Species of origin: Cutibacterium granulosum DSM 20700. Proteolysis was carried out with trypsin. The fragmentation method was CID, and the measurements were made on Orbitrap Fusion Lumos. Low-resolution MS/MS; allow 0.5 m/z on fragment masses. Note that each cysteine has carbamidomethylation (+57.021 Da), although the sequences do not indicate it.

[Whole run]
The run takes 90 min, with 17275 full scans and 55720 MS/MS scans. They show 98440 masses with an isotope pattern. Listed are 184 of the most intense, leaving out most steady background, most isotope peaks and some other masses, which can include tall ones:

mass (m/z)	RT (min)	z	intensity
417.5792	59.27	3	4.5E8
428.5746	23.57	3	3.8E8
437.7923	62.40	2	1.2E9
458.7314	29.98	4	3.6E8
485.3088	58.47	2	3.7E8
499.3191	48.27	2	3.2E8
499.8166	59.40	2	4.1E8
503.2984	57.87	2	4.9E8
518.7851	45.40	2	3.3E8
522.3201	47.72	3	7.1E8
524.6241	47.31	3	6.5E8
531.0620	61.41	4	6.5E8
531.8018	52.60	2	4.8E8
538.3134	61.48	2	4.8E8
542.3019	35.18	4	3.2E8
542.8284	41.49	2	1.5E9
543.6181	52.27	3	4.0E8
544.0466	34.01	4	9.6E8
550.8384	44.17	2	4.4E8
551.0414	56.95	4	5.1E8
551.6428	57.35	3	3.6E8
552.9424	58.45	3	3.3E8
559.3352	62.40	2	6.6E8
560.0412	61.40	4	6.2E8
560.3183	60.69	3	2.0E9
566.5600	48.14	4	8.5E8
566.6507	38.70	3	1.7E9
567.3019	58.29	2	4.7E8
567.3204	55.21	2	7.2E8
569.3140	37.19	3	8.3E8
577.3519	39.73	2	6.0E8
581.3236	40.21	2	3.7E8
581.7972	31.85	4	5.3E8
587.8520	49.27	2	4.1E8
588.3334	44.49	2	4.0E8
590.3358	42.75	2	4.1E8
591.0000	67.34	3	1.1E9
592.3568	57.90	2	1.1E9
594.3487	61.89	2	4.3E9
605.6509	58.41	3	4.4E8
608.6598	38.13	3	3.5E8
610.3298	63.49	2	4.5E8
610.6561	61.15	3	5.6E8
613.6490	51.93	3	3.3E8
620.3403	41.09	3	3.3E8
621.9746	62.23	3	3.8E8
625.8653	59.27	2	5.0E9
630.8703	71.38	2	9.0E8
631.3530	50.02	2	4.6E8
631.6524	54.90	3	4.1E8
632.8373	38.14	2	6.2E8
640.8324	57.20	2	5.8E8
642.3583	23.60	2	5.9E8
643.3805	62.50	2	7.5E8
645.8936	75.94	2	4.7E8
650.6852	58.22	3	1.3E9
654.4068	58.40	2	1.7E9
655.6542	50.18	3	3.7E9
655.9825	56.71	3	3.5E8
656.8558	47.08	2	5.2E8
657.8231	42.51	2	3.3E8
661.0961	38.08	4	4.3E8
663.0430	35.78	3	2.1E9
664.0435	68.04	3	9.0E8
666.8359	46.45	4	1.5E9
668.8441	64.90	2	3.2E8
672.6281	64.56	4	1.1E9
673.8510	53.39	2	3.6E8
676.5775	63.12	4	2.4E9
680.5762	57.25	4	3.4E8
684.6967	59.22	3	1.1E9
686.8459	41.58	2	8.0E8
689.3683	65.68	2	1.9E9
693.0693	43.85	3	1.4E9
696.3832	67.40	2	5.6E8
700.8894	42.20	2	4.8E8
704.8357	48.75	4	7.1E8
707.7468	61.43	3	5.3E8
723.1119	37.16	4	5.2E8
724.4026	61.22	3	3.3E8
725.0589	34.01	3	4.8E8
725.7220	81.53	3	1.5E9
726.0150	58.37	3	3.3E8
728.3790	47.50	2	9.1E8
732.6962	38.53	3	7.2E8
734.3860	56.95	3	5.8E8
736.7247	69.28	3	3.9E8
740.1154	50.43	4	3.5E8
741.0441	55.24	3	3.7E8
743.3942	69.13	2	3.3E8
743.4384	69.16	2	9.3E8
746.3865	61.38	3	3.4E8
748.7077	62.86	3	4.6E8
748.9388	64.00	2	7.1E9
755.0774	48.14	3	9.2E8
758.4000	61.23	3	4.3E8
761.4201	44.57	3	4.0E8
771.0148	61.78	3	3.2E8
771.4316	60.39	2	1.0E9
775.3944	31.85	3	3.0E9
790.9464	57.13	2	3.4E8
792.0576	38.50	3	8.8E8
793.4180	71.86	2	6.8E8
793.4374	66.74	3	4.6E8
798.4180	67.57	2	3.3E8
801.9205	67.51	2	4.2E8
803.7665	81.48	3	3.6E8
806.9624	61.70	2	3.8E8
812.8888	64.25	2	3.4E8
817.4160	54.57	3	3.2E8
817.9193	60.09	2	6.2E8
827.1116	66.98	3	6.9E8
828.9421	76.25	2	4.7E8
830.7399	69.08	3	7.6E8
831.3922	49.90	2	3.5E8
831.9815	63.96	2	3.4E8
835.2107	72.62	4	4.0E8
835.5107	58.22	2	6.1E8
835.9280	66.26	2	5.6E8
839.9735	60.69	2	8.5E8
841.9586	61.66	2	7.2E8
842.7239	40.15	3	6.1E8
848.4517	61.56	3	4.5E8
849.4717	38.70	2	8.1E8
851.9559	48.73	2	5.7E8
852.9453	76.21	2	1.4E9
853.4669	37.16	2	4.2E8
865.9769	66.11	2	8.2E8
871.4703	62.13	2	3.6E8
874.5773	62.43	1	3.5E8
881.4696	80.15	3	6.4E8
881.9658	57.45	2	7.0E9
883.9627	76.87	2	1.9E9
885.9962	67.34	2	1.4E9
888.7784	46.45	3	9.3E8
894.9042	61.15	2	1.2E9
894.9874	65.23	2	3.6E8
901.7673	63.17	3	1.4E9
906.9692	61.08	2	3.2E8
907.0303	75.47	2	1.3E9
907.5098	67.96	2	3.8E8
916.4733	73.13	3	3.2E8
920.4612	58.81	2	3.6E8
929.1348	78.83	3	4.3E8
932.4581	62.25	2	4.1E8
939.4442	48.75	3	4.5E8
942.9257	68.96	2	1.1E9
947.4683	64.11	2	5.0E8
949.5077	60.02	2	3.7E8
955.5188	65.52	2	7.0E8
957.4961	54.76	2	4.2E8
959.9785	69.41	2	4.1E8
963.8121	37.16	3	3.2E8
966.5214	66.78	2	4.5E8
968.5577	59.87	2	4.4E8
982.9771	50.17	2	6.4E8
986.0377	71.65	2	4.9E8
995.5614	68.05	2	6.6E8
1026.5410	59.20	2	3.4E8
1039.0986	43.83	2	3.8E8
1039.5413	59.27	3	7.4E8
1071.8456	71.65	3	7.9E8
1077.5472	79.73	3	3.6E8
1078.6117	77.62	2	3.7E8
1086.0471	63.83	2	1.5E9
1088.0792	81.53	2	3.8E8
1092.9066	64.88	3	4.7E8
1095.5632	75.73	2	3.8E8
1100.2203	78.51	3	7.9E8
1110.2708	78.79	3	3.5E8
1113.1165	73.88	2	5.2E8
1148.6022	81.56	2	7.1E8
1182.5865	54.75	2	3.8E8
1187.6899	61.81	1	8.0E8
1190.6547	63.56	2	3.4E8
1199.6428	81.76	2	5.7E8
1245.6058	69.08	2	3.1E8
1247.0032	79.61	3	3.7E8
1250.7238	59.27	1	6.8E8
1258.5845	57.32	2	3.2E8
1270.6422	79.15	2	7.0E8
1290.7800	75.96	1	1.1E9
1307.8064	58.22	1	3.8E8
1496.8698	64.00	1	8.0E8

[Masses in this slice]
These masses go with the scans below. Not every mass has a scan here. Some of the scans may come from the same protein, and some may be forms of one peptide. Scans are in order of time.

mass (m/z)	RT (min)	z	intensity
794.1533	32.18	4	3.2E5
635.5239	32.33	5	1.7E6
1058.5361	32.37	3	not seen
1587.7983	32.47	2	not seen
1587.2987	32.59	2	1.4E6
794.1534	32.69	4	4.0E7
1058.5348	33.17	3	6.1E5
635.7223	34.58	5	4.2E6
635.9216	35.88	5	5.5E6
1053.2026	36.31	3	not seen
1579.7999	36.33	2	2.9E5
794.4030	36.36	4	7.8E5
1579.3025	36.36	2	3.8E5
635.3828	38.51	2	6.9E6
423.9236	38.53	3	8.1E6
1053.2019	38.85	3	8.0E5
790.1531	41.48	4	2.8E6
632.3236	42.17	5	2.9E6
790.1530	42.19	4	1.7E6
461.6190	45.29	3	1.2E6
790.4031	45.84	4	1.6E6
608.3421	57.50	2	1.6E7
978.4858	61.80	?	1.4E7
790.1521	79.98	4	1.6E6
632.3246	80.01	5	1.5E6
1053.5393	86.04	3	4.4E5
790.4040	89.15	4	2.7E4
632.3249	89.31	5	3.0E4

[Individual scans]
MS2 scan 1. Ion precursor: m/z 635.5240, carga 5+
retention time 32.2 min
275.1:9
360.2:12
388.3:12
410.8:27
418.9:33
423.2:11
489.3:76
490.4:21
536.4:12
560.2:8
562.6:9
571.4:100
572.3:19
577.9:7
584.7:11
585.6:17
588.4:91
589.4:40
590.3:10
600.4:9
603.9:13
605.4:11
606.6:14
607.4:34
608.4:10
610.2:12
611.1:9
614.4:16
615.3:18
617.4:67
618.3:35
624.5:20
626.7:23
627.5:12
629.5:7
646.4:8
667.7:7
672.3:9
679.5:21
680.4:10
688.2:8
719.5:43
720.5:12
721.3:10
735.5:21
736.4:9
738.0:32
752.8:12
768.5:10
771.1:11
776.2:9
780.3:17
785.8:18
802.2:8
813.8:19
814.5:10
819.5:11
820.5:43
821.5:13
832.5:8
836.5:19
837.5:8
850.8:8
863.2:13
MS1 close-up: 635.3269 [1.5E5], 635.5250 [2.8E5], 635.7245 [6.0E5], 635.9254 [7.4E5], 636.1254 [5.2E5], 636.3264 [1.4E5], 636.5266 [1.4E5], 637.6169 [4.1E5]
Likeliest peptide: GIKENHPDVQINLHCHSTTGVTM[Oxidation]VTLQK (confidence 0.85)
From: Oxaloacetate decarboxylase (H641_04583, U1FCV3)
What each peak is:
  275.1 y2
  388.3 y3
  418.9 y7²⁺
  489.3 y4
  490.4 y4 M+1
  571.4 y5-NH3
  572.3 y5-NH3 M+1
  588.4 y5
  589.4 y5 M+1
  679.5 b6
  680.4 b6 M+1
  735.5 y6
  736.4 y6 M+1
  832.5 y22³⁺
  836.5 y7
  837.5 y7 M+1

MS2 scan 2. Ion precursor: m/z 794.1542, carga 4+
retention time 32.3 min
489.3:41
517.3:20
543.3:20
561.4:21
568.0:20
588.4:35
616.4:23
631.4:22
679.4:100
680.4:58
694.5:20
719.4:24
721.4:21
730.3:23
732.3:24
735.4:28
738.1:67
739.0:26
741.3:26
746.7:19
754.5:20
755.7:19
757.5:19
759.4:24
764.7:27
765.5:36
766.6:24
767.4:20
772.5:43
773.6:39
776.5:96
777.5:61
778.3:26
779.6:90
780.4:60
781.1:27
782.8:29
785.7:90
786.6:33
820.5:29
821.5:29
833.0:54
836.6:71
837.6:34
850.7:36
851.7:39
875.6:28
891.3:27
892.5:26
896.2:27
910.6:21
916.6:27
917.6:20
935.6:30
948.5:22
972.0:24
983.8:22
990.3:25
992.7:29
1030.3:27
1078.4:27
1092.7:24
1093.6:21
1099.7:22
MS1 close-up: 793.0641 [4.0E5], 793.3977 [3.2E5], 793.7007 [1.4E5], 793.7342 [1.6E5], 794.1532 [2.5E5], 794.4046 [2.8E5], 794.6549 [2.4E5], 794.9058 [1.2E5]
Same neutral mass as scan 1, at another charge and at about the same time. Shared peaks include that scan's b6, y4, y5, y6 and y7.
Likeliest peptide: GIKENHPDVQINLHCHSTTGVTM[Oxidation]VTLQK (confidence 0.99)
From: Oxaloacetate decarboxylase (H641_04583, U1FCV3)
What each peak is:
  489.3 y4
  588.4 y5
  616.4 b11²⁺
  679.4 b6
  680.4 b6 M+1
  735.4 y6
  759.4 b7-NH3
  776.5 b7
  777.5 b7 M+1
  836.6 y7
  837.6 y7 M+1
  891.3 b8
  935.6 y8
  972.0 y17²⁺
  992.7 y9
  1092.7 y19²⁺

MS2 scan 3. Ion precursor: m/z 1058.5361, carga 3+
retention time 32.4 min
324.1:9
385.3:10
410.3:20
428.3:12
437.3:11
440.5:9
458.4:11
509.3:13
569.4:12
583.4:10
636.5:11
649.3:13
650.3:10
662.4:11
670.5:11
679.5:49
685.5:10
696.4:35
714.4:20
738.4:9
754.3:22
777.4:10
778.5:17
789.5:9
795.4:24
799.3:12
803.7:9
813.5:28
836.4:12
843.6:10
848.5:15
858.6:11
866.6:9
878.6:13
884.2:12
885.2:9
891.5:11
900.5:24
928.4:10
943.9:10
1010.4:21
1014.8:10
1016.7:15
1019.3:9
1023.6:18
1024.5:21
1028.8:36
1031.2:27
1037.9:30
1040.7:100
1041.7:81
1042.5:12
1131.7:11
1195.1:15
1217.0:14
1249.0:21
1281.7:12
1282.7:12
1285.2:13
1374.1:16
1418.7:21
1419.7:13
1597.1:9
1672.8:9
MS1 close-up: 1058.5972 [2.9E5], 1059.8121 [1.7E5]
Same neutral mass as scan 2, in a different charge state and at about the same time. Recurring here: that scan's b6, b8 and y7.
Likeliest peptide: GIKENHPDVQINLHCHSTTGVTM[Oxidation]VTLQK (confidence 0.90)
From: Oxaloacetate decarboxylase (H641_04583, U1FCV3)
What each peak is:
  410.3 b4-H2O
  428.3 b4
  662.4 b6-NH3
  679.5 b6
  836.4 y7
  858.6 y15²⁺
  878.6 b15²⁺ or y23³⁺
  891.5 b8
  1028.8 y18²⁺
  1040.7 b18²⁺
  1281.7 y12
  1282.7 y12 M+1
  1374.1 y24²⁺
  1418.7 y13
  1419.7 y13 M+1

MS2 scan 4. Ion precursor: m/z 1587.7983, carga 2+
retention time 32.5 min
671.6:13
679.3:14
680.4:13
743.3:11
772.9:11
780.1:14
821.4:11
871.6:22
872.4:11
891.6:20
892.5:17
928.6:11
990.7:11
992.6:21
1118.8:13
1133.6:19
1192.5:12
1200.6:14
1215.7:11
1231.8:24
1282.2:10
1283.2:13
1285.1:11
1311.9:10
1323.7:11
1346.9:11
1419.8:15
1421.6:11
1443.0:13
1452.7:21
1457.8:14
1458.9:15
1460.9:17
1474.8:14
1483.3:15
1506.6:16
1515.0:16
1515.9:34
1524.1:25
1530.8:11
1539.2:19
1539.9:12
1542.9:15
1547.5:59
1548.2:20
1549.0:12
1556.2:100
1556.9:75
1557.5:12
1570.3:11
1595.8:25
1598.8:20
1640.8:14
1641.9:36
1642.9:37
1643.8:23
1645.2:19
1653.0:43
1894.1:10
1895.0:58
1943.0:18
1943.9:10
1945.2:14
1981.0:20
Likeliest peptide: GIKENHPDVQINLHCHSTTGVTM[Oxidation]VTLQK isolated at M+1 (confidence 0.45); alternatively GIKENHPDVQINLHCHSTTGVTM[Oxidation]VTLQ[Deamidated]K (confidence 0.05)
From: Oxaloacetate decarboxylase (H641_04583, U1FCV3), if the peptide is right
What each peak is (first sequence):
  679.3 b6
  891.6 b8
  990.7 b9 or b17²⁺
  992.6 y9
  1231.8 b11
  1458.9 b13
  1595.8 b14
  1943.0 y17
  1943.9 y17 M+1

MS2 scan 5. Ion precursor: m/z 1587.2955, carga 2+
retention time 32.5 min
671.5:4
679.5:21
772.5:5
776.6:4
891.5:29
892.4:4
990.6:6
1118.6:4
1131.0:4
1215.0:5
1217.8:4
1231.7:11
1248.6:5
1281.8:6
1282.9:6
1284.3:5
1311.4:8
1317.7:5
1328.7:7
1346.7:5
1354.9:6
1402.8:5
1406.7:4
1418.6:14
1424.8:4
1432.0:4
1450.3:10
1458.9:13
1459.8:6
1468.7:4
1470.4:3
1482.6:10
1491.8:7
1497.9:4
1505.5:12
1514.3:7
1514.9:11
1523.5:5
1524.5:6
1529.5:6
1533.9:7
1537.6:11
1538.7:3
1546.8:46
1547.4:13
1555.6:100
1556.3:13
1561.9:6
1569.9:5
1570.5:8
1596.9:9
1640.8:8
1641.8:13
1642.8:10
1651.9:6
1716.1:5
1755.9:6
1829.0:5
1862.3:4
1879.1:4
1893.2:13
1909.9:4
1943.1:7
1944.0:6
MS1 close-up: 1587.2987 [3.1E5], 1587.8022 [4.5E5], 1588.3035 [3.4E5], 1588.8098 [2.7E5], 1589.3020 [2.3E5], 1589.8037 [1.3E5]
The same neutral mass as scan 3, at another charge and at about the same time. The peaks in common include scan 3's b6, b8 and y12.
Likeliest peptide: GIKENHPDVQINLHCHSTTGVTM[Oxidation]VTLQK (confidence 0.90)
From: Oxaloacetate decarboxylase (H641_04583, U1FCV3)
What each peak is:
  679.5 b6
  776.6 b7
  891.5 b8
  892.4 b8 M+1
  990.6 b9
  1118.6 b10
  1231.7 b11
  1281.8 y12
  1328.7 b12-NH3
  1450.3 b26²⁺
  1458.9 b13
  1459.8 b13 M+1
  1505.5 b27-H2O²⁺
  1561.9 y14-NH3
  1755.9 b15
  1829.0 y16
  1893.2 b16
  1943.1 y17
  1944.0 y17 M+1

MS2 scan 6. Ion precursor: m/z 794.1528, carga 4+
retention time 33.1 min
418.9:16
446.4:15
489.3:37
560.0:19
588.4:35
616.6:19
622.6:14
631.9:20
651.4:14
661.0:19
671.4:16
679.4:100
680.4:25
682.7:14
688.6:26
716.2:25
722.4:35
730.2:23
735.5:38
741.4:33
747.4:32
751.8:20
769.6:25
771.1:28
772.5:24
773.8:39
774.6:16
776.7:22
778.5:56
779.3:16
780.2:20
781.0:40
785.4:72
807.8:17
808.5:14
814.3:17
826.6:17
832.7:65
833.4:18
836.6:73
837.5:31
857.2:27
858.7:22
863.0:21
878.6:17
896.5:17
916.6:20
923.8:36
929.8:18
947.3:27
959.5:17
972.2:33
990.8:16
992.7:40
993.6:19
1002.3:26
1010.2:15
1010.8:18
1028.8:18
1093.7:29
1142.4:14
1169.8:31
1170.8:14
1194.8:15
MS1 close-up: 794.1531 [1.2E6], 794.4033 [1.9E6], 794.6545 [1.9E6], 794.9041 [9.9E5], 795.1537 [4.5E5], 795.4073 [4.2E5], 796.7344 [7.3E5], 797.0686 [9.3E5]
Same neutral mass as scan 1, at another charge. Shared peaks include that scan's b6, y4, y5, y6, y7, y7²⁺ and y22³⁺.
Likeliest peptide: GIKENHPDVQINLHCHSTTGVTM[Oxidation]VTLQK (confidence 0.99)
From: Oxaloacetate decarboxylase (H641_04583, U1FCV3)
What each peak is:
  418.9 y7²⁺
  446.4 b8²⁺
  489.3 y4
  560.0 b10²⁺
  588.4 y5
  616.6 b11²⁺
  651.4 a6
  679.4 b6
  680.4 b6 M+1
  730.2 b13²⁺
  735.5 y6
  747.4 b20³⁺
  832.7 y22³⁺
  836.6 y7
  837.5 y7 M+1
  858.7 y15²⁺
  878.6 b15²⁺
  947.3 b16²⁺
  972.2 y17²⁺
  990.8 b17²⁺
  992.7 y9
  993.6 y9 M+1
  1028.8 y18²⁺
  1093.7 y10
  1142.4 y20²⁺
  1169.8 b21²⁺
  1194.8 y11

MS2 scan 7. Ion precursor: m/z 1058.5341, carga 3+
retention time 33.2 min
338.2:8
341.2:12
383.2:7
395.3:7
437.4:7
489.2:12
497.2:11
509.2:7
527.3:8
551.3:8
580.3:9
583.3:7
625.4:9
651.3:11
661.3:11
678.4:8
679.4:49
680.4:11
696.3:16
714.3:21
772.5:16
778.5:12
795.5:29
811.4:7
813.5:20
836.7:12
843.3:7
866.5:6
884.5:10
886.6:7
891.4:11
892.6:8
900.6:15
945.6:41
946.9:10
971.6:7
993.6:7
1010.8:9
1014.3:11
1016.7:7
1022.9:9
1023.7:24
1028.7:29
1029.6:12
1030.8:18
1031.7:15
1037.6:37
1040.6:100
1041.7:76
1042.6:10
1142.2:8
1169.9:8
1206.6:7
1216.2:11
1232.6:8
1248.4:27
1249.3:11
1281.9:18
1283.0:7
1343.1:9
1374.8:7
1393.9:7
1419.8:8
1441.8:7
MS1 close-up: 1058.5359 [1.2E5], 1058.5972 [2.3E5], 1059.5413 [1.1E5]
The same neutral mass as scan 6, in a different charge state and at about the same time. Shared peaks include scan 6's b6, b21²⁺, y4, y7, y18²⁺ and y20²⁺.
Likeliest peptide: GIKENHPDVQINLHCHSTTGVTM[Oxidation]VTLQK (confidence 0.90)
From: Oxaloacetate decarboxylase (H641_04583, U1FCV3)
What each peak is:
  489.2 y4
  497.2 y9²⁺
  661.3 b6-H2O
  679.4 b6
  680.4 b6 M+1
  836.7 y7
  891.4 b8
  1028.7 y18²⁺
  1040.6 b18²⁺
  1142.2 y20²⁺
  1169.9 b21²⁺
  1248.4 y22²⁺
  1281.9 y12
  1283.0 y12 M+1
  1343.1 b24²⁺
  1393.9 b25²⁺

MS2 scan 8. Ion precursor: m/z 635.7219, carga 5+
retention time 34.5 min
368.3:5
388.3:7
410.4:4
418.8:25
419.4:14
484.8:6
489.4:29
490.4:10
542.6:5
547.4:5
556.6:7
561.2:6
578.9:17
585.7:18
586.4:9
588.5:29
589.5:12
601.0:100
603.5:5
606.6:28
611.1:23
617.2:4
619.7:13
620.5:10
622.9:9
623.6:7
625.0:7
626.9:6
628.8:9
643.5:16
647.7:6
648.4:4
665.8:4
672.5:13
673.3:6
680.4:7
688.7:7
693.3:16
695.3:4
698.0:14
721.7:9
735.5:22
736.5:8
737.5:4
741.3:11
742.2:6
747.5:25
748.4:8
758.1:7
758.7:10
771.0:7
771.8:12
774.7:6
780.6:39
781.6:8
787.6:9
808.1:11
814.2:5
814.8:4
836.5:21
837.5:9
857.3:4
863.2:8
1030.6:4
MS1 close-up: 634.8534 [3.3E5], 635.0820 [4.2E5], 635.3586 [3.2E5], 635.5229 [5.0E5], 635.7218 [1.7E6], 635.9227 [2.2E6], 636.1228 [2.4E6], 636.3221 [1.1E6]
Likeliest peptide: GIKENHPDVQINLHCHSTTGVTM[Oxidation]VTLQK isolated at M+1 (confidence 0.50); alternatively GIKEN[Deamidated]HPDVQINLHCHSTTGVTM[Oxidation]VTLQK (confidence 0.15); alternatively GIKENHPDVQIN[Deamidated]LHCHSTTGVTM[Oxidation]VTLQK (confidence 0.10)
From: Oxaloacetate decarboxylase (H641_04583, U1FCV3), if the peptide is right
What each peak is (first sequence):
  388.3 y3
  418.8 y7²⁺
  489.4 y4
  490.4 y4 M+1
  588.5 y5
  589.5 y5 M+1
  735.5 y6
  736.5 y6 M+1
  836.5 y7
  837.5 y7 M+1

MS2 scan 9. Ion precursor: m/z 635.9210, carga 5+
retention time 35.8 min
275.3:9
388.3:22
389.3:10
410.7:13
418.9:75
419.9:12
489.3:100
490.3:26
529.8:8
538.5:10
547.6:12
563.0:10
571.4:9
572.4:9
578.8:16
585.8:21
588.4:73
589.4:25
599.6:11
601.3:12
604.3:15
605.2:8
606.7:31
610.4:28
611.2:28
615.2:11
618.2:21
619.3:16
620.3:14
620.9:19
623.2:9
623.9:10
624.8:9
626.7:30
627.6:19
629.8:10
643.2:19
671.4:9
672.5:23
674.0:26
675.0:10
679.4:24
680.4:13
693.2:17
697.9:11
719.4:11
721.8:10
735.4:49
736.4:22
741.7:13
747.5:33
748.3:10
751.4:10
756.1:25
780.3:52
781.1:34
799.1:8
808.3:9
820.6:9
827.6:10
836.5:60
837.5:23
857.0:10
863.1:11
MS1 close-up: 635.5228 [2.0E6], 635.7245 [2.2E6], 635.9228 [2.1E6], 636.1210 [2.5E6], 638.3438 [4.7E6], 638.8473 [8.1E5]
Likeliest peptide: GIKENHPDVQIN[Deamidated]LHCHSTTGVTM[Oxidation]VTLQK isolated at M+1 (confidence 0.65); alternatively GIKENHPDVQ[Deamidated]INLHCHSTTGVTM[Oxidation]VTLQK isolated at M+1 (confidence 0.15)
From: Oxaloacetate decarboxylase (H641_04583, U1FCV3)
What each peak is (first sequence):
  275.3 y2
  388.3 y3
  418.9 y7²⁺
  489.3 y4
  490.3 y4 M+1
  571.4 y5-NH3
  588.4 y5
  589.4 y5 M+1
  674.0 b12²⁺
  679.4 b6
  680.4 b6 M+1
  735.4 y6
  736.4 y6 M+1
  747.5 b20³⁺
  799.1 b14²⁺
  836.5 y7
  837.5 y7 M+1

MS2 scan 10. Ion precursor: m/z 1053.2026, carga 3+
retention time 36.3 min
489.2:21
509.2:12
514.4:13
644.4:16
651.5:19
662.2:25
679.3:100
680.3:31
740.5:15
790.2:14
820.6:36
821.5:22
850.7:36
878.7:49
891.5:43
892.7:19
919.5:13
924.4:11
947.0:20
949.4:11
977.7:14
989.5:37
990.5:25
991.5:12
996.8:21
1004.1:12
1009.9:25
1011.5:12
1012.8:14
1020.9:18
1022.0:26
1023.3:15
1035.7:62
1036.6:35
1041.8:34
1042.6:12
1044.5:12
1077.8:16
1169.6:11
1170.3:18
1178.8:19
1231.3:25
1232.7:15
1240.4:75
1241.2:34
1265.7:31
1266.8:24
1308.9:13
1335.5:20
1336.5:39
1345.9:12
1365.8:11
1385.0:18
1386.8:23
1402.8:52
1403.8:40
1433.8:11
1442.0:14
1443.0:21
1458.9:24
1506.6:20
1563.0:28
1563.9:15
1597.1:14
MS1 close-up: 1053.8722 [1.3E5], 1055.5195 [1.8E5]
Compared with scan 5, the neutral mass is about 15.99 Da lighter. Recurring here: that scan's b6, b8 and b13. Moved by the same mass: scan 5's y12 to 1265.7.
Likeliest peptide: GIKENHPDVQINLHCHSTTGVTMVTLQK (confidence 0.99)
From: Oxaloacetate decarboxylase (H641_04583, U1FCV3)
What each peak is:
  489.2 y4 or y9²⁺
  679.3 b6
  680.3 b6 M+1
  820.6 y7
  821.5 y7 M+1
  850.7 y15²⁺
  878.7 b15²⁺
  891.5 b8
  892.7 b8 M+1
  919.5 y8
  947.0 b16²⁺
  996.8 y26³⁺
  1020.9 y18²⁺
  1169.6 b21²⁺
  1178.8 y11
  1231.3 y22-H2O²⁺
  1240.4 y22²⁺
  1265.7 y12
  1266.8 y12 M+1
  1308.9 y23²⁺
  1335.5 b24²⁺
  1345.9 b12
  1365.8 y24²⁺
  1402.8 y13
  1403.8 y13 M+1
  1458.9 b13
  1506.6 b27²⁺

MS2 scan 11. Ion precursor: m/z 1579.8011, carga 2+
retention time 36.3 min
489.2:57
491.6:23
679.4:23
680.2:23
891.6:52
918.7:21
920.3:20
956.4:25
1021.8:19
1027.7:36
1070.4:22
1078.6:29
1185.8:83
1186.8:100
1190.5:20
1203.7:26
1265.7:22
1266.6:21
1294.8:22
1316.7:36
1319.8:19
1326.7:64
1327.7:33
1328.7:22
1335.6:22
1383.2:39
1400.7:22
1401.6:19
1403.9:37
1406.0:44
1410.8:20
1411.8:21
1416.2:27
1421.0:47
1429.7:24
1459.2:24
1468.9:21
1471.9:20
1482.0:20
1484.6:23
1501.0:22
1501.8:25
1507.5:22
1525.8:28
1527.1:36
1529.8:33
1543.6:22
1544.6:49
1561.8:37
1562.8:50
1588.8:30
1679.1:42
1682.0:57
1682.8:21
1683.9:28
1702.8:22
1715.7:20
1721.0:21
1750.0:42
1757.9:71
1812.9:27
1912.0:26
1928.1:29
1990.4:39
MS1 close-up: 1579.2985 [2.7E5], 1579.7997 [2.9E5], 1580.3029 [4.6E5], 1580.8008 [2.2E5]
Likeliest peptide: GIKENHPDVQINLHCHSTTGVTMVTLQK isolated at M+1 (confidence 0.60)
From: Oxaloacetate decarboxylase (H641_04583, U1FCV3), if the peptide is right
What each peak is:
  489.2 y4
  679.4 b6
  891.6 b8
  1203.7 a11
  1265.7 y12
  1266.6 y12 M+1
  1562.8 y14
  1812.9 y16

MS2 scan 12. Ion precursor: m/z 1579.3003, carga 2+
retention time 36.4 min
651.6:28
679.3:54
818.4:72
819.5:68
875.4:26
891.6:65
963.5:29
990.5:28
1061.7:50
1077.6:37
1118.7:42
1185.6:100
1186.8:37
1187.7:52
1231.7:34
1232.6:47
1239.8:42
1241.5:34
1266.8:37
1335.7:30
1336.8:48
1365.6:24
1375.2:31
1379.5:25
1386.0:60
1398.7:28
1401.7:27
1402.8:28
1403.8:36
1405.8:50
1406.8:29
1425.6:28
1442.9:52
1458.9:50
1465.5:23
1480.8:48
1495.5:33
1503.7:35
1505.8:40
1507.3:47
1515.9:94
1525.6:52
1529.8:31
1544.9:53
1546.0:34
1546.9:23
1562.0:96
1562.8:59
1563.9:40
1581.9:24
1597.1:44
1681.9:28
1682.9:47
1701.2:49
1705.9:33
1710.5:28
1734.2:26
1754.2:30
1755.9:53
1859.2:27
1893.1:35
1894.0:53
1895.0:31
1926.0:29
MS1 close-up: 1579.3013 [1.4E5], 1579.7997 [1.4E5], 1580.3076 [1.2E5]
Same neutral mass as scan 10, in a different charge state and at about the same time. Shared peaks include scan 10's b6, b8, b13, y13 and y24²⁺.
Likeliest peptide: GIKENHPDVQINLHCHSTTGVTMVTLQK (confidence 0.90)
From: Oxaloacetate decarboxylase (H641_04583, U1FCV3)
What each peak is:
  651.6 a6
  679.3 b6
  891.6 b8
  990.5 b9
  1077.6 y10
  1118.7 b10
  1231.7 b11
  1365.6 y24²⁺
  1402.8 y13
  1458.9 b13
  1681.9 y15-H2O
  1755.9 b15
  1893.1 b16

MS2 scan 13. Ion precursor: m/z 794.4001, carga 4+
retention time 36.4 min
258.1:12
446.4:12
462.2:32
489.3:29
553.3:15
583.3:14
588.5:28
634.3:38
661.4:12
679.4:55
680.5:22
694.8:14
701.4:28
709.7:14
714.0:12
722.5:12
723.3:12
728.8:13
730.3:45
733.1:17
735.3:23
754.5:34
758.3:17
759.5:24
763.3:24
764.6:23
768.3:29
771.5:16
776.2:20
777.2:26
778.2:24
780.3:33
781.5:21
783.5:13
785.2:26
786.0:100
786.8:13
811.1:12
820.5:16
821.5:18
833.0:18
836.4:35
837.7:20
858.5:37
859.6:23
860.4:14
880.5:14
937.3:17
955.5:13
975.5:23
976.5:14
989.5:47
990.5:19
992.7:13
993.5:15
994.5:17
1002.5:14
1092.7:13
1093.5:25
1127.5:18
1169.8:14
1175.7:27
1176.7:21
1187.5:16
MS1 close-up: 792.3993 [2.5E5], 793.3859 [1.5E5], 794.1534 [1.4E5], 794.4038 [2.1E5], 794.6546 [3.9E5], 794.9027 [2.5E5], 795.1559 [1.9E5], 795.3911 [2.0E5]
Likeliest peptide: GIKENHPDVQIN[Deamidated]LHCHSTTGVTM[Oxidation]VTLQK (confidence 0.35); alternatively GIKENHPDVQ[Deamidated]INLHCHSTTGVTM[Oxidation]VTLQK (confidence 0.30); alternatively GIKENHPDVQINLHCHSTTGVTM[Oxidation]VTLQK isolated at M+1 (confidence 0.15); alternatively GIKEN[Deamidated]HPDVQINLHCHSTTGVTM[Oxidation]VTLQK (confidence 0.10)
From: Oxaloacetate decarboxylase (H641_04583, U1FCV3)
What each peak is (first sequence):
  258.1 y2-NH3
  446.4 b8²⁺
  489.3 y4
  588.5 y5
  679.4 b6
  680.5 b6 M+1
  730.3 b13²⁺
  735.3 y6
  758.3 b7-H2O
  776.2 b7
  780.3 b21³⁺
  833.0 y22³⁺
  836.4 y7
  858.5 y15²⁺
  975.5 y9-NH3
  976.5 y9-NH3 M+1
  992.7 y9
  1002.5 y26³⁺
  1093.5 y10

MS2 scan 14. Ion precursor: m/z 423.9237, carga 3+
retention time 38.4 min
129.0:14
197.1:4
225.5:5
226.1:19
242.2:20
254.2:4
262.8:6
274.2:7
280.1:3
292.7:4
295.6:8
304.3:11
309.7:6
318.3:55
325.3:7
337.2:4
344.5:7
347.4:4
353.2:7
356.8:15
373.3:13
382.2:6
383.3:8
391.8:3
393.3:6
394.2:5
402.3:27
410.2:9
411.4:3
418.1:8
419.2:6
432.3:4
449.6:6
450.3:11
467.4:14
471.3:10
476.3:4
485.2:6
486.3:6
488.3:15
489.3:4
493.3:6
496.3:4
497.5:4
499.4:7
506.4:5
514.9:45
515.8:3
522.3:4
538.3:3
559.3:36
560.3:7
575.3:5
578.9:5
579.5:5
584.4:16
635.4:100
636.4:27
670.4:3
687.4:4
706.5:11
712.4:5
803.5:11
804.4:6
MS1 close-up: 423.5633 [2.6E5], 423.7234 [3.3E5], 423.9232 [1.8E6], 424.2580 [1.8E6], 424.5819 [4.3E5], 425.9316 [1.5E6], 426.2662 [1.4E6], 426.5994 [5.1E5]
Likeliest peptide: LKPQPAFDIIK (confidence 0.99)
From: Oxaloacetate decarboxylase (H641_04583, U1FCV3)
What each peak is:
  242.2 b2
  318.3 y5²⁺ or b6²⁺
  373.3 y3
  391.8 b7²⁺
  402.3 y7²⁺
  450.3 b4-NH3
  467.4 b4
  471.3 y4-NH3
  488.3 y4
  489.3 y4 M+1
  514.9 y9²⁺
  578.9 y10²⁺
  635.4 y5 or b6
  706.5 y6
  803.5 y7
  804.4 y7 M+1

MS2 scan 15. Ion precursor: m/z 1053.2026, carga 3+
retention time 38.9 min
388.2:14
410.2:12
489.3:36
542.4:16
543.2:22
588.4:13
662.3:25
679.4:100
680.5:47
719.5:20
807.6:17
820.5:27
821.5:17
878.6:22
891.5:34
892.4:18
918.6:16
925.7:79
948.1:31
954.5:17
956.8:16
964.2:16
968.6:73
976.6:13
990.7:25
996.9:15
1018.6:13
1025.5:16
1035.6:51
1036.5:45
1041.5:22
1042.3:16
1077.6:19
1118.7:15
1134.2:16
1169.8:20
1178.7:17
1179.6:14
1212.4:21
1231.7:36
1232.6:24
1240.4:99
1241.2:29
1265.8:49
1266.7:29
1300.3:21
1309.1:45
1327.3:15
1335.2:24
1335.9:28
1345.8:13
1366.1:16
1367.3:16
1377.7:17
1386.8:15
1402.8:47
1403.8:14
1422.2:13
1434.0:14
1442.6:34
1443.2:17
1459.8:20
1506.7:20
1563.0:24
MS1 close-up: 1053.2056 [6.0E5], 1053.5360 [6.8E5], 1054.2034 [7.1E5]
Same precursor as scan 10, but 3 min later. The peaks in common include scan 10's y7, y11, y12, y13, y22²⁺, y23²⁺, y24²⁺ and y26³⁺.
Likeliest peptide: GIKENHPDVQINLHCHSTTGVTMVTLQK (confidence 0.99)
From: Oxaloacetate decarboxylase (H641_04583, U1FCV3)
What each peak is:
  388.2 y3
  489.3 y4
  542.4 b5
  588.4 y5
  662.3 b6-NH3
  679.4 b6
  680.5 b6 M+1
  719.5 y6
  820.5 y7
  821.5 y7 M+1
  878.6 b15²⁺
  891.5 b8
  892.4 b8 M+1
  964.2 y17²⁺
  976.6 y9
  990.7 b9 or b17²⁺
  996.9 y26³⁺
  1077.6 y10
  1118.7 b10
  1134.2 y20²⁺
  1169.8 b21²⁺
  1178.7 y11
  1179.6 y11 M+1
  1231.7 b11
  1232.6 b11 M+1
  1240.4 y22²⁺
  1265.8 y12
  1266.7 y12 M+1
  1309.1 y23²⁺
  1335.2 b24²⁺
  1345.8 b12
  1366.1 y24²⁺
  1402.8 y13
  1403.8 y13 M+1
  1442.6 b26²⁺
  1563.0 y14

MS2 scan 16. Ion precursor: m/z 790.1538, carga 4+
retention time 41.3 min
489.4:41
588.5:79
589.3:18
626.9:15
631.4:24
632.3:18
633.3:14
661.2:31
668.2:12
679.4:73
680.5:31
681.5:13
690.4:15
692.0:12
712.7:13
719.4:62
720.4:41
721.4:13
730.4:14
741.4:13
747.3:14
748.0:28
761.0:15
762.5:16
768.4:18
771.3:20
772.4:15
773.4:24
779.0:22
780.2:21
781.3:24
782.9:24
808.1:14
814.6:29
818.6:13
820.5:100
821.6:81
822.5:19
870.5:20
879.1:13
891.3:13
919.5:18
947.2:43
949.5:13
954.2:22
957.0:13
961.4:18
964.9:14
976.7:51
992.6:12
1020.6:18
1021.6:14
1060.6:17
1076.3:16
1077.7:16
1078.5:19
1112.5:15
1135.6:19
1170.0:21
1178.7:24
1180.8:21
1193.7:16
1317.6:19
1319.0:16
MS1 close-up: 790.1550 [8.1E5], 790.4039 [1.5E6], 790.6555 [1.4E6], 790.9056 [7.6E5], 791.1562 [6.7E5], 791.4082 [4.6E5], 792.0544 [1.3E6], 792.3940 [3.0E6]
Same neutral mass as scan 10, in a different charge state, but 5 min later. The peaks in common include scan 10's b6, b16²⁺, y7, y8, y11 and y18²⁺.
Likeliest peptide: GIKENHPDVQINLHCHSTTGVTMVTLQK (confidence 0.99)
From: Oxaloacetate decarboxylase (H641_04583, U1FCV3)
What each peak is:
  489.4 y4
  588.5 y5
  679.4 b6
  680.5 b6 M+1
  719.4 y6
  820.5 y7
  919.5 y8
  947.2 b16²⁺
  976.7 y9
  1020.6 y18²⁺
  1060.6 y10-NH3
  1077.7 y10
  1178.7 y11

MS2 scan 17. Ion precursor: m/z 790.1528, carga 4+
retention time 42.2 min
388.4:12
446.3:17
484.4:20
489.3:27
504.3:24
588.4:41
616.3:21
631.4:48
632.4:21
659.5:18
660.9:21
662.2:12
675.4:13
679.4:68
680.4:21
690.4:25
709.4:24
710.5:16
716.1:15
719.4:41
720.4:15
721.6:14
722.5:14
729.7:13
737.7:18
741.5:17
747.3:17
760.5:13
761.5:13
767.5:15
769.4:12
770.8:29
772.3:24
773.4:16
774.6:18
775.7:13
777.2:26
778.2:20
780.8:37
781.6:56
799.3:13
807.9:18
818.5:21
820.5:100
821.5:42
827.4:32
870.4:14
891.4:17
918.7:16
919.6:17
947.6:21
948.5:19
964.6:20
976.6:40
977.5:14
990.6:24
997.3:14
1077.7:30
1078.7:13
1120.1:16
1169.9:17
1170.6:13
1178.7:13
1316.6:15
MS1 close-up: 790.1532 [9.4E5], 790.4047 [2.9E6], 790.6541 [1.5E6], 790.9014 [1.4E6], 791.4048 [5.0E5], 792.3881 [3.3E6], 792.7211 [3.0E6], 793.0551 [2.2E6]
Same neutral mass as scan 10, in a different charge state, but 6 min later. The peaks in common include that scan's b6, b21²⁺, y7, y8 and y11.
Likeliest peptide: GIKENHPDVQINLHCHSTTGVTMVTLQK (confidence 0.99)
From: Oxaloacetate decarboxylase (H641_04583, U1FCV3)
What each peak is:
  388.4 y3
  446.3 b8²⁺
  489.3 y4
  588.4 y5
  679.4 b6
  680.4 b6 M+1
  719.4 y6
  720.4 y6 M+1
  820.5 y7
  821.5 y7 M+1
  827.4 y22³⁺
  919.6 y8
  976.6 y9
  977.5 y9 M+1
  990.6 b17²⁺ or b9
  1077.7 y10
  1078.7 y10 M+1
  1120.1 b20²⁺
  1169.9 b21²⁺
  1178.7 y11

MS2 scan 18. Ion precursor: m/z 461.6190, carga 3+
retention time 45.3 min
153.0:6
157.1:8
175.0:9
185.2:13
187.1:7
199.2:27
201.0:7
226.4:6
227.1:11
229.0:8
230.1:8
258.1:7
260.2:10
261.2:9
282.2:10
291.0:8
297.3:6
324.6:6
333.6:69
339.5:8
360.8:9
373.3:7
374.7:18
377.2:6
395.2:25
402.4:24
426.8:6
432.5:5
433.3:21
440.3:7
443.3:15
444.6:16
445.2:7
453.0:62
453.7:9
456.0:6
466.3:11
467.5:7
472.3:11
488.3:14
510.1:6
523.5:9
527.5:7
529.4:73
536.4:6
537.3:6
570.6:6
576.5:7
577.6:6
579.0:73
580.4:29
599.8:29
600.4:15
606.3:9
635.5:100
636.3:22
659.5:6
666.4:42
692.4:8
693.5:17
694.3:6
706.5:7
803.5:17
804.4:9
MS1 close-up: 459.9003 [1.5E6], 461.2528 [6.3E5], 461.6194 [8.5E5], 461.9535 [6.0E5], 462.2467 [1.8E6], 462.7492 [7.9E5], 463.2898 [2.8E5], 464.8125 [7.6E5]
Compared with scan 14, the neutral mass is about 113.09 Da heavier. Shared peaks include scan 14's y3, y4, y6, y7, y7²⁺ and y10²⁺. Shifted by that mass: that scan's b4 to 580.4 (b5 here).
Likeliest peptide: LLKPQPAFDIIK (confidence 0.99)
From: Oxaloacetate decarboxylase (H641_04583, U1FCV3)
What each peak is:
  199.2 a2
  227.1 b2
  260.2 y2
  373.3 y3
  374.7 b7²⁺
  402.4 y7²⁺
  466.3 y8²⁺
  488.3 y4
  579.0 y10²⁺
  580.4 b5
  635.5 y5 or y11²⁺
  706.5 y6
  803.5 y7
  804.4 y7 M+1

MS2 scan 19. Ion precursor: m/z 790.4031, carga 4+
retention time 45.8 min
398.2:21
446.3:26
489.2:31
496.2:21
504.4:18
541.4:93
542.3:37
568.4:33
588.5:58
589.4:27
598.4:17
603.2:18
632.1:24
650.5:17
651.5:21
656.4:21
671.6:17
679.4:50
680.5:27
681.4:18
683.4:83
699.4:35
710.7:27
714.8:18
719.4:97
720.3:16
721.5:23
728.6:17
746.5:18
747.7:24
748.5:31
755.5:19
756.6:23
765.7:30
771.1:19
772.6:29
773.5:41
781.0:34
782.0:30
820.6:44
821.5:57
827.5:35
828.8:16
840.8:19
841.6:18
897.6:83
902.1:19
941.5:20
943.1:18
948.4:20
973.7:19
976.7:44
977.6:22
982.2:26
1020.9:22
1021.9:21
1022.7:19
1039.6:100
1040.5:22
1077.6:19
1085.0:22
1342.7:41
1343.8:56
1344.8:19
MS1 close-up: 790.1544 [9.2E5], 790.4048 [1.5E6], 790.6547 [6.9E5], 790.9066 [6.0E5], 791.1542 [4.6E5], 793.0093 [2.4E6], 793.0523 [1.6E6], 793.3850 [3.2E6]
Likeliest peptide: GIKENHPDVQINLHCHSTTGVTMVTLQK isolated at M+1 (confidence 0.50); alternatively GIKENHPDVQIN[Deamidated]LHCHSTTGVTMVTLQK (confidence 0.25); alternatively GIKENHPDVQ[Deamidated]INLHCHSTTGVTMVTLQK (confidence 0.05)
From: Oxaloacetate decarboxylase (H641_04583, U1FCV3)
What each peak is (first sequence):
  446.3 b8²⁺
  489.2 y4 or y9²⁺
  588.5 y5
  589.4 y5 M+1
  679.4 b6
  680.5 b6 M+1
  719.4 y6
  720.3 y6 M+1
  756.6 y20³⁺
  820.6 y7
  827.5 y22³⁺
  976.7 y9
  977.6 y9 M+1
  1077.6 y10

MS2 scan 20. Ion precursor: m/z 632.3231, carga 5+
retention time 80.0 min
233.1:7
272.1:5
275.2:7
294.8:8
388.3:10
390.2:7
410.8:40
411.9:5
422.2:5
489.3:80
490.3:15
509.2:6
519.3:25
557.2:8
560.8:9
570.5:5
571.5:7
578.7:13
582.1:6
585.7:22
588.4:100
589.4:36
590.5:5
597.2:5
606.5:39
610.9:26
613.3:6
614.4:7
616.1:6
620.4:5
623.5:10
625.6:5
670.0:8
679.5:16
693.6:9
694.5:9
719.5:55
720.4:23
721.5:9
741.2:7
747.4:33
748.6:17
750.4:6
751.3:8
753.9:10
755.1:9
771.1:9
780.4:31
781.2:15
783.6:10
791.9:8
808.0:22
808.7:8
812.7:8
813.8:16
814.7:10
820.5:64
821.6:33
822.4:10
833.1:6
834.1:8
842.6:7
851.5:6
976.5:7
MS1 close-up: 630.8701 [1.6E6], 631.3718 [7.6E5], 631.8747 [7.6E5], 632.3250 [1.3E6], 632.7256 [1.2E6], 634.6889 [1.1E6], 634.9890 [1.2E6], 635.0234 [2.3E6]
The same neutral mass as scan 17, in a different charge state, but 38 min later. The peaks in common include that scan's b6, y3, y4, y5, y6, y7 and y9.
Likeliest peptide: GIKENHPDVQINLHCHSTTGVTMVTLQK (confidence 0.99)
From: Oxaloacetate decarboxylase (H641_04583, U1FCV3)
What each peak is:
  275.2 y2
  294.8 y5²⁺
  388.3 y3
  410.8 y7²⁺
  489.3 y4
  490.3 y4 M+1
  570.5 y5-H2O
  571.5 y5-NH3
  588.4 y5
  589.4 y5 M+1
  679.5 b6
  719.5 y6
  720.4 y6 M+1
  747.4 b20³⁺
  780.4 b21³⁺
  813.8 b22³⁺
  820.5 y7
  821.6 y7 M+1
  976.5 y9

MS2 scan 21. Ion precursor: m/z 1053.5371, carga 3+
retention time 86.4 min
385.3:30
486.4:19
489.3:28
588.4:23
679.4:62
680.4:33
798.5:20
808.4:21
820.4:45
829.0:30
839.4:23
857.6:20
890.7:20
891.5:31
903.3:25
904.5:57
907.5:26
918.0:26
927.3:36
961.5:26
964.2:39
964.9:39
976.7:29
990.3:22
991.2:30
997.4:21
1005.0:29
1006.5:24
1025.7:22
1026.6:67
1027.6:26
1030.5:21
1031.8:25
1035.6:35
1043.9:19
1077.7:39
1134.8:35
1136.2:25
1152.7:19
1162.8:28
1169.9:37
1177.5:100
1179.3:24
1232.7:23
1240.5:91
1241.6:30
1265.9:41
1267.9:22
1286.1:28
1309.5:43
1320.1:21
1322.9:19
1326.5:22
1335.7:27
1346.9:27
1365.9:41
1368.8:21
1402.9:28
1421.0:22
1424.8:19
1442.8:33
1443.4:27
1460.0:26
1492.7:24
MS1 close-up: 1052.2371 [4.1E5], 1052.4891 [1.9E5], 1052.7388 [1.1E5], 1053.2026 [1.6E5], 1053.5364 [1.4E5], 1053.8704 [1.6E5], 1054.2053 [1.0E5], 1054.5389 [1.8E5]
Likeliest peptide: GIKENHPDVQ[Deamidated]INLHCHSTTGVTMVTLQK (confidence 0.50); alternatively GIKENHPDVQIN[Deamidated]LHCHSTTGVTMVTLQK (confidence 0.40)
From: Oxaloacetate decarboxylase (H641_04583, U1FCV3)
What each peak is (first sequence):
  489.3 y4
  588.4 y5
  679.4 b6
  680.4 b6 M+1
  820.4 y7
  891.5 b8
  964.2 y17²⁺
  976.7 y9
  991.2 b17²⁺
  1005.0 b27³⁺
  1077.7 y10
  1134.8 y20²⁺
  1232.7 b11
  1240.5 y22²⁺
  1265.9 y12
  1286.1 b23²⁺
  1309.5 y23²⁺
  1335.7 b24²⁺
  1346.9 b12
  1402.9 y13
  1442.8 b26²⁺

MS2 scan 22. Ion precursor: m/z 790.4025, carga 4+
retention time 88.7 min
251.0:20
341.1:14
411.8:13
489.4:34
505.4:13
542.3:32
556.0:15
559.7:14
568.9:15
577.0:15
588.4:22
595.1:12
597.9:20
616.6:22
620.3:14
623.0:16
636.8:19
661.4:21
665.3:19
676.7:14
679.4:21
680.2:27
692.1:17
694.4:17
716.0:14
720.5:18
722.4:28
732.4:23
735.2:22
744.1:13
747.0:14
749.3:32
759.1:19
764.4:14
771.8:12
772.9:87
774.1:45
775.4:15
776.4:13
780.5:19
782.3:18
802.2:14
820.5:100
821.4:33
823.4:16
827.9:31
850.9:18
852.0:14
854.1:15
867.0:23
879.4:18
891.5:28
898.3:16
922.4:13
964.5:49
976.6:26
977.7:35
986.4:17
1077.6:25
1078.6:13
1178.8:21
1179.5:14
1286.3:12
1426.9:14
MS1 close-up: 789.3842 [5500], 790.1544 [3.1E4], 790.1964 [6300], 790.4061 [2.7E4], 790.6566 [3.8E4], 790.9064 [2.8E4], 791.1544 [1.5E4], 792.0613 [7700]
Likeliest peptide: GIKENHPDVQIN[Deamidated]LHCHSTTGVTMVTLQK (confidence 0.45); alternatively GIKENHPDVQINLHCHSTTGVTMVTLQK isolated at M+1 (confidence 0.15); alternatively GIKENHPDVQINLHCHSTTGVTMVTLQ[Deamidated]K (confidence 0.10)
From: Oxaloacetate decarboxylase (H641_04583, U1FCV3), if the peptide is right
What each peak is (first sequence):
  489.4 y4
  542.3 b5
  588.4 y5
  616.6 b11²⁺
  661.4 b6-H2O
  679.4 b6
  772.9 y14-H2O²⁺
  820.5 y7
  821.4 y7 M+1
  827.9 y22³⁺
  891.5 b8
  964.5 y17²⁺
  976.6 y9
  1077.6 y10
  1078.6 y10 M+1
  1178.8 y11
  1286.3 b23²⁺

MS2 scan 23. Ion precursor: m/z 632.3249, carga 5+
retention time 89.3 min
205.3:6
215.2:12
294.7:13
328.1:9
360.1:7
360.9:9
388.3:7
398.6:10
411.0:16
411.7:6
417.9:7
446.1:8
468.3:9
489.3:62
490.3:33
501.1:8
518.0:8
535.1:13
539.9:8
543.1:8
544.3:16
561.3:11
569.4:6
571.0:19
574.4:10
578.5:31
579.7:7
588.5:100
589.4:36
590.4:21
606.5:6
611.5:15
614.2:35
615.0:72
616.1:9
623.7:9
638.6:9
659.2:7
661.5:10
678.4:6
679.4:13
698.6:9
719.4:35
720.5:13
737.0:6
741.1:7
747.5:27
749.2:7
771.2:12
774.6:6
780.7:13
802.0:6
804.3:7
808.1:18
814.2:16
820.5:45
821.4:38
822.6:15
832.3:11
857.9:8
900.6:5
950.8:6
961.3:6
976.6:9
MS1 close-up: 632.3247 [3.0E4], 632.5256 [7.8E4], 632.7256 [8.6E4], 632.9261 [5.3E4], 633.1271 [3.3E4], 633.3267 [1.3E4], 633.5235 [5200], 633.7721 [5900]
Same neutral mass as scan 16, at another charge, but 48 min later. Shared peaks include scan 16's b6, y4, y5, y6, y7 and y9.
Likeliest peptide: GIKENHPDVQINLHCHSTTGVTMVTLQK (confidence 0.90)
From: Oxaloacetate decarboxylase (H641_04583, U1FCV3)
What each peak is:
  294.7 y5²⁺
  388.3 y3
  411.0 y7²⁺
  489.3 y4
  588.5 y5
  589.4 y5 M+1
  679.4 b6
  719.4 y6
  720.5 y6 M+1
  820.5 y7
  976.6 y9

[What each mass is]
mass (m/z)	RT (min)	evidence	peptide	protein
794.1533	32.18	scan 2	GIKENHPDVQINLHCHSTTGVTM[Oxidation]VTLQK	Oxaloacetate decarboxylase (U1FCV3)
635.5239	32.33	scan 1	GIKENHPDVQINLHCHSTTGVTM[Oxidation]VTLQK	Oxaloacetate decarboxylase (U1FCV3)
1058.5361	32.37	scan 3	GIKENHPDVQINLHCHSTTGVTM[Oxidation]VTLQK	Oxaloacetate decarboxylase (U1FCV3)
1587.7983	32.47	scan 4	GIKENHPDVQINLHCHSTTGVTM[Oxidation]VTLQK isolated at M+1 (only a guess)	Oxaloacetate decarboxylase (U1FCV3), if the peptide is right
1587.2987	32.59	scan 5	GIKENHPDVQINLHCHSTTGVTM[Oxidation]VTLQK	Oxaloacetate decarboxylase (U1FCV3)
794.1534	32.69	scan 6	GIKENHPDVQINLHCHSTTGVTM[Oxidation]VTLQK	Oxaloacetate decarboxylase (U1FCV3)
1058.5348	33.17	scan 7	GIKENHPDVQINLHCHSTTGVTM[Oxidation]VTLQK	Oxaloacetate decarboxylase (U1FCV3)
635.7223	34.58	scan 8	GIKENHPDVQINLHCHSTTGVTM[Oxidation]VTLQK isolated at M+1 (uncertain)	Oxaloacetate decarboxylase (U1FCV3), if the peptide is right
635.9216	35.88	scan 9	GIKENHPDVQIN[Deamidated]LHCHSTTGVTM[Oxidation]VTLQK isolated at M+1 (uncertain)	Oxaloacetate decarboxylase (U1FCV3)
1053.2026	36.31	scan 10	GIKENHPDVQINLHCHSTTGVTMVTLQK	Oxaloacetate decarboxylase (U1FCV3)
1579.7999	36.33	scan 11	GIKENHPDVQINLHCHSTTGVTMVTLQK isolated at M+1 (uncertain)	Oxaloacetate decarboxylase (U1FCV3), if the peptide is right
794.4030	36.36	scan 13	GIKENHPDVQIN[Deamidated]LHCHSTTGVTM[Oxidation]VTLQK (modification uncertain)	Oxaloacetate decarboxylase (U1FCV3)
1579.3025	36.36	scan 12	GIKENHPDVQINLHCHSTTGVTMVTLQK	Oxaloacetate decarboxylase (U1FCV3)
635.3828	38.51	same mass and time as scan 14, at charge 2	LKPQPAFDIIK	Oxaloacetate decarboxylase (U1FCV3)
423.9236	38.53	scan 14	LKPQPAFDIIK	Oxaloacetate decarboxylase (U1FCV3)
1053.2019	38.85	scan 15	GIKENHPDVQINLHCHSTTGVTMVTLQK	Oxaloacetate decarboxylase (U1FCV3)
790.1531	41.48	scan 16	GIKENHPDVQINLHCHSTTGVTMVTLQK	Oxaloacetate decarboxylase (U1FCV3)
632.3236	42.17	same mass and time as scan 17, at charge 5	GIKENHPDVQINLHCHSTTGVTMVTLQK	Oxaloacetate decarboxylase (U1FCV3)
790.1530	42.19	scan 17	GIKENHPDVQINLHCHSTTGVTMVTLQK	Oxaloacetate decarboxylase (U1FCV3)
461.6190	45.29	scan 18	LLKPQPAFDIIK	Oxaloacetate decarboxylase (U1FCV3)
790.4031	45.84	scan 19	GIKENHPDVQINLHCHSTTGVTMVTLQK isolated at M+1 (modification uncertain)	Oxaloacetate decarboxylase (U1FCV3)
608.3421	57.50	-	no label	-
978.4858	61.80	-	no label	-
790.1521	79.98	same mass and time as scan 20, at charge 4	GIKENHPDVQINLHCHSTTGVTMVTLQK	Oxaloacetate decarboxylase (U1FCV3)
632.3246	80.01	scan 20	GIKENHPDVQINLHCHSTTGVTMVTLQK	Oxaloacetate decarboxylase (U1FCV3)
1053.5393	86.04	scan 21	GIKENHPDVQ[Deamidated]INLHCHSTTGVTMVTLQK (site uncertain)	Oxaloacetate decarboxylase (U1FCV3)
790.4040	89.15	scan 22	GIKENHPDVQIN[Deamidated]LHCHSTTGVTMVTLQK (only a guess)	Oxaloacetate decarboxylase (U1FCV3), if the peptide is right
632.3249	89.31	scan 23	GIKENHPDVQINLHCHSTTGVTMVTLQK	Oxaloacetate decarboxylase (U1FCV3)

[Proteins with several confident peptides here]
- Scans 1, 2, 3, 5, 6, 7, 9, 10, 12, 13, 14, 15, 16, 17, 18, 19, 20, 21 and 23: 3 peptides of Oxaloacetate decarboxylase (H641_04583, U1FCV3). These scans cover residues 181-220 of its 497 residues. Scans 4, 8, 11 and 22 may belong here too.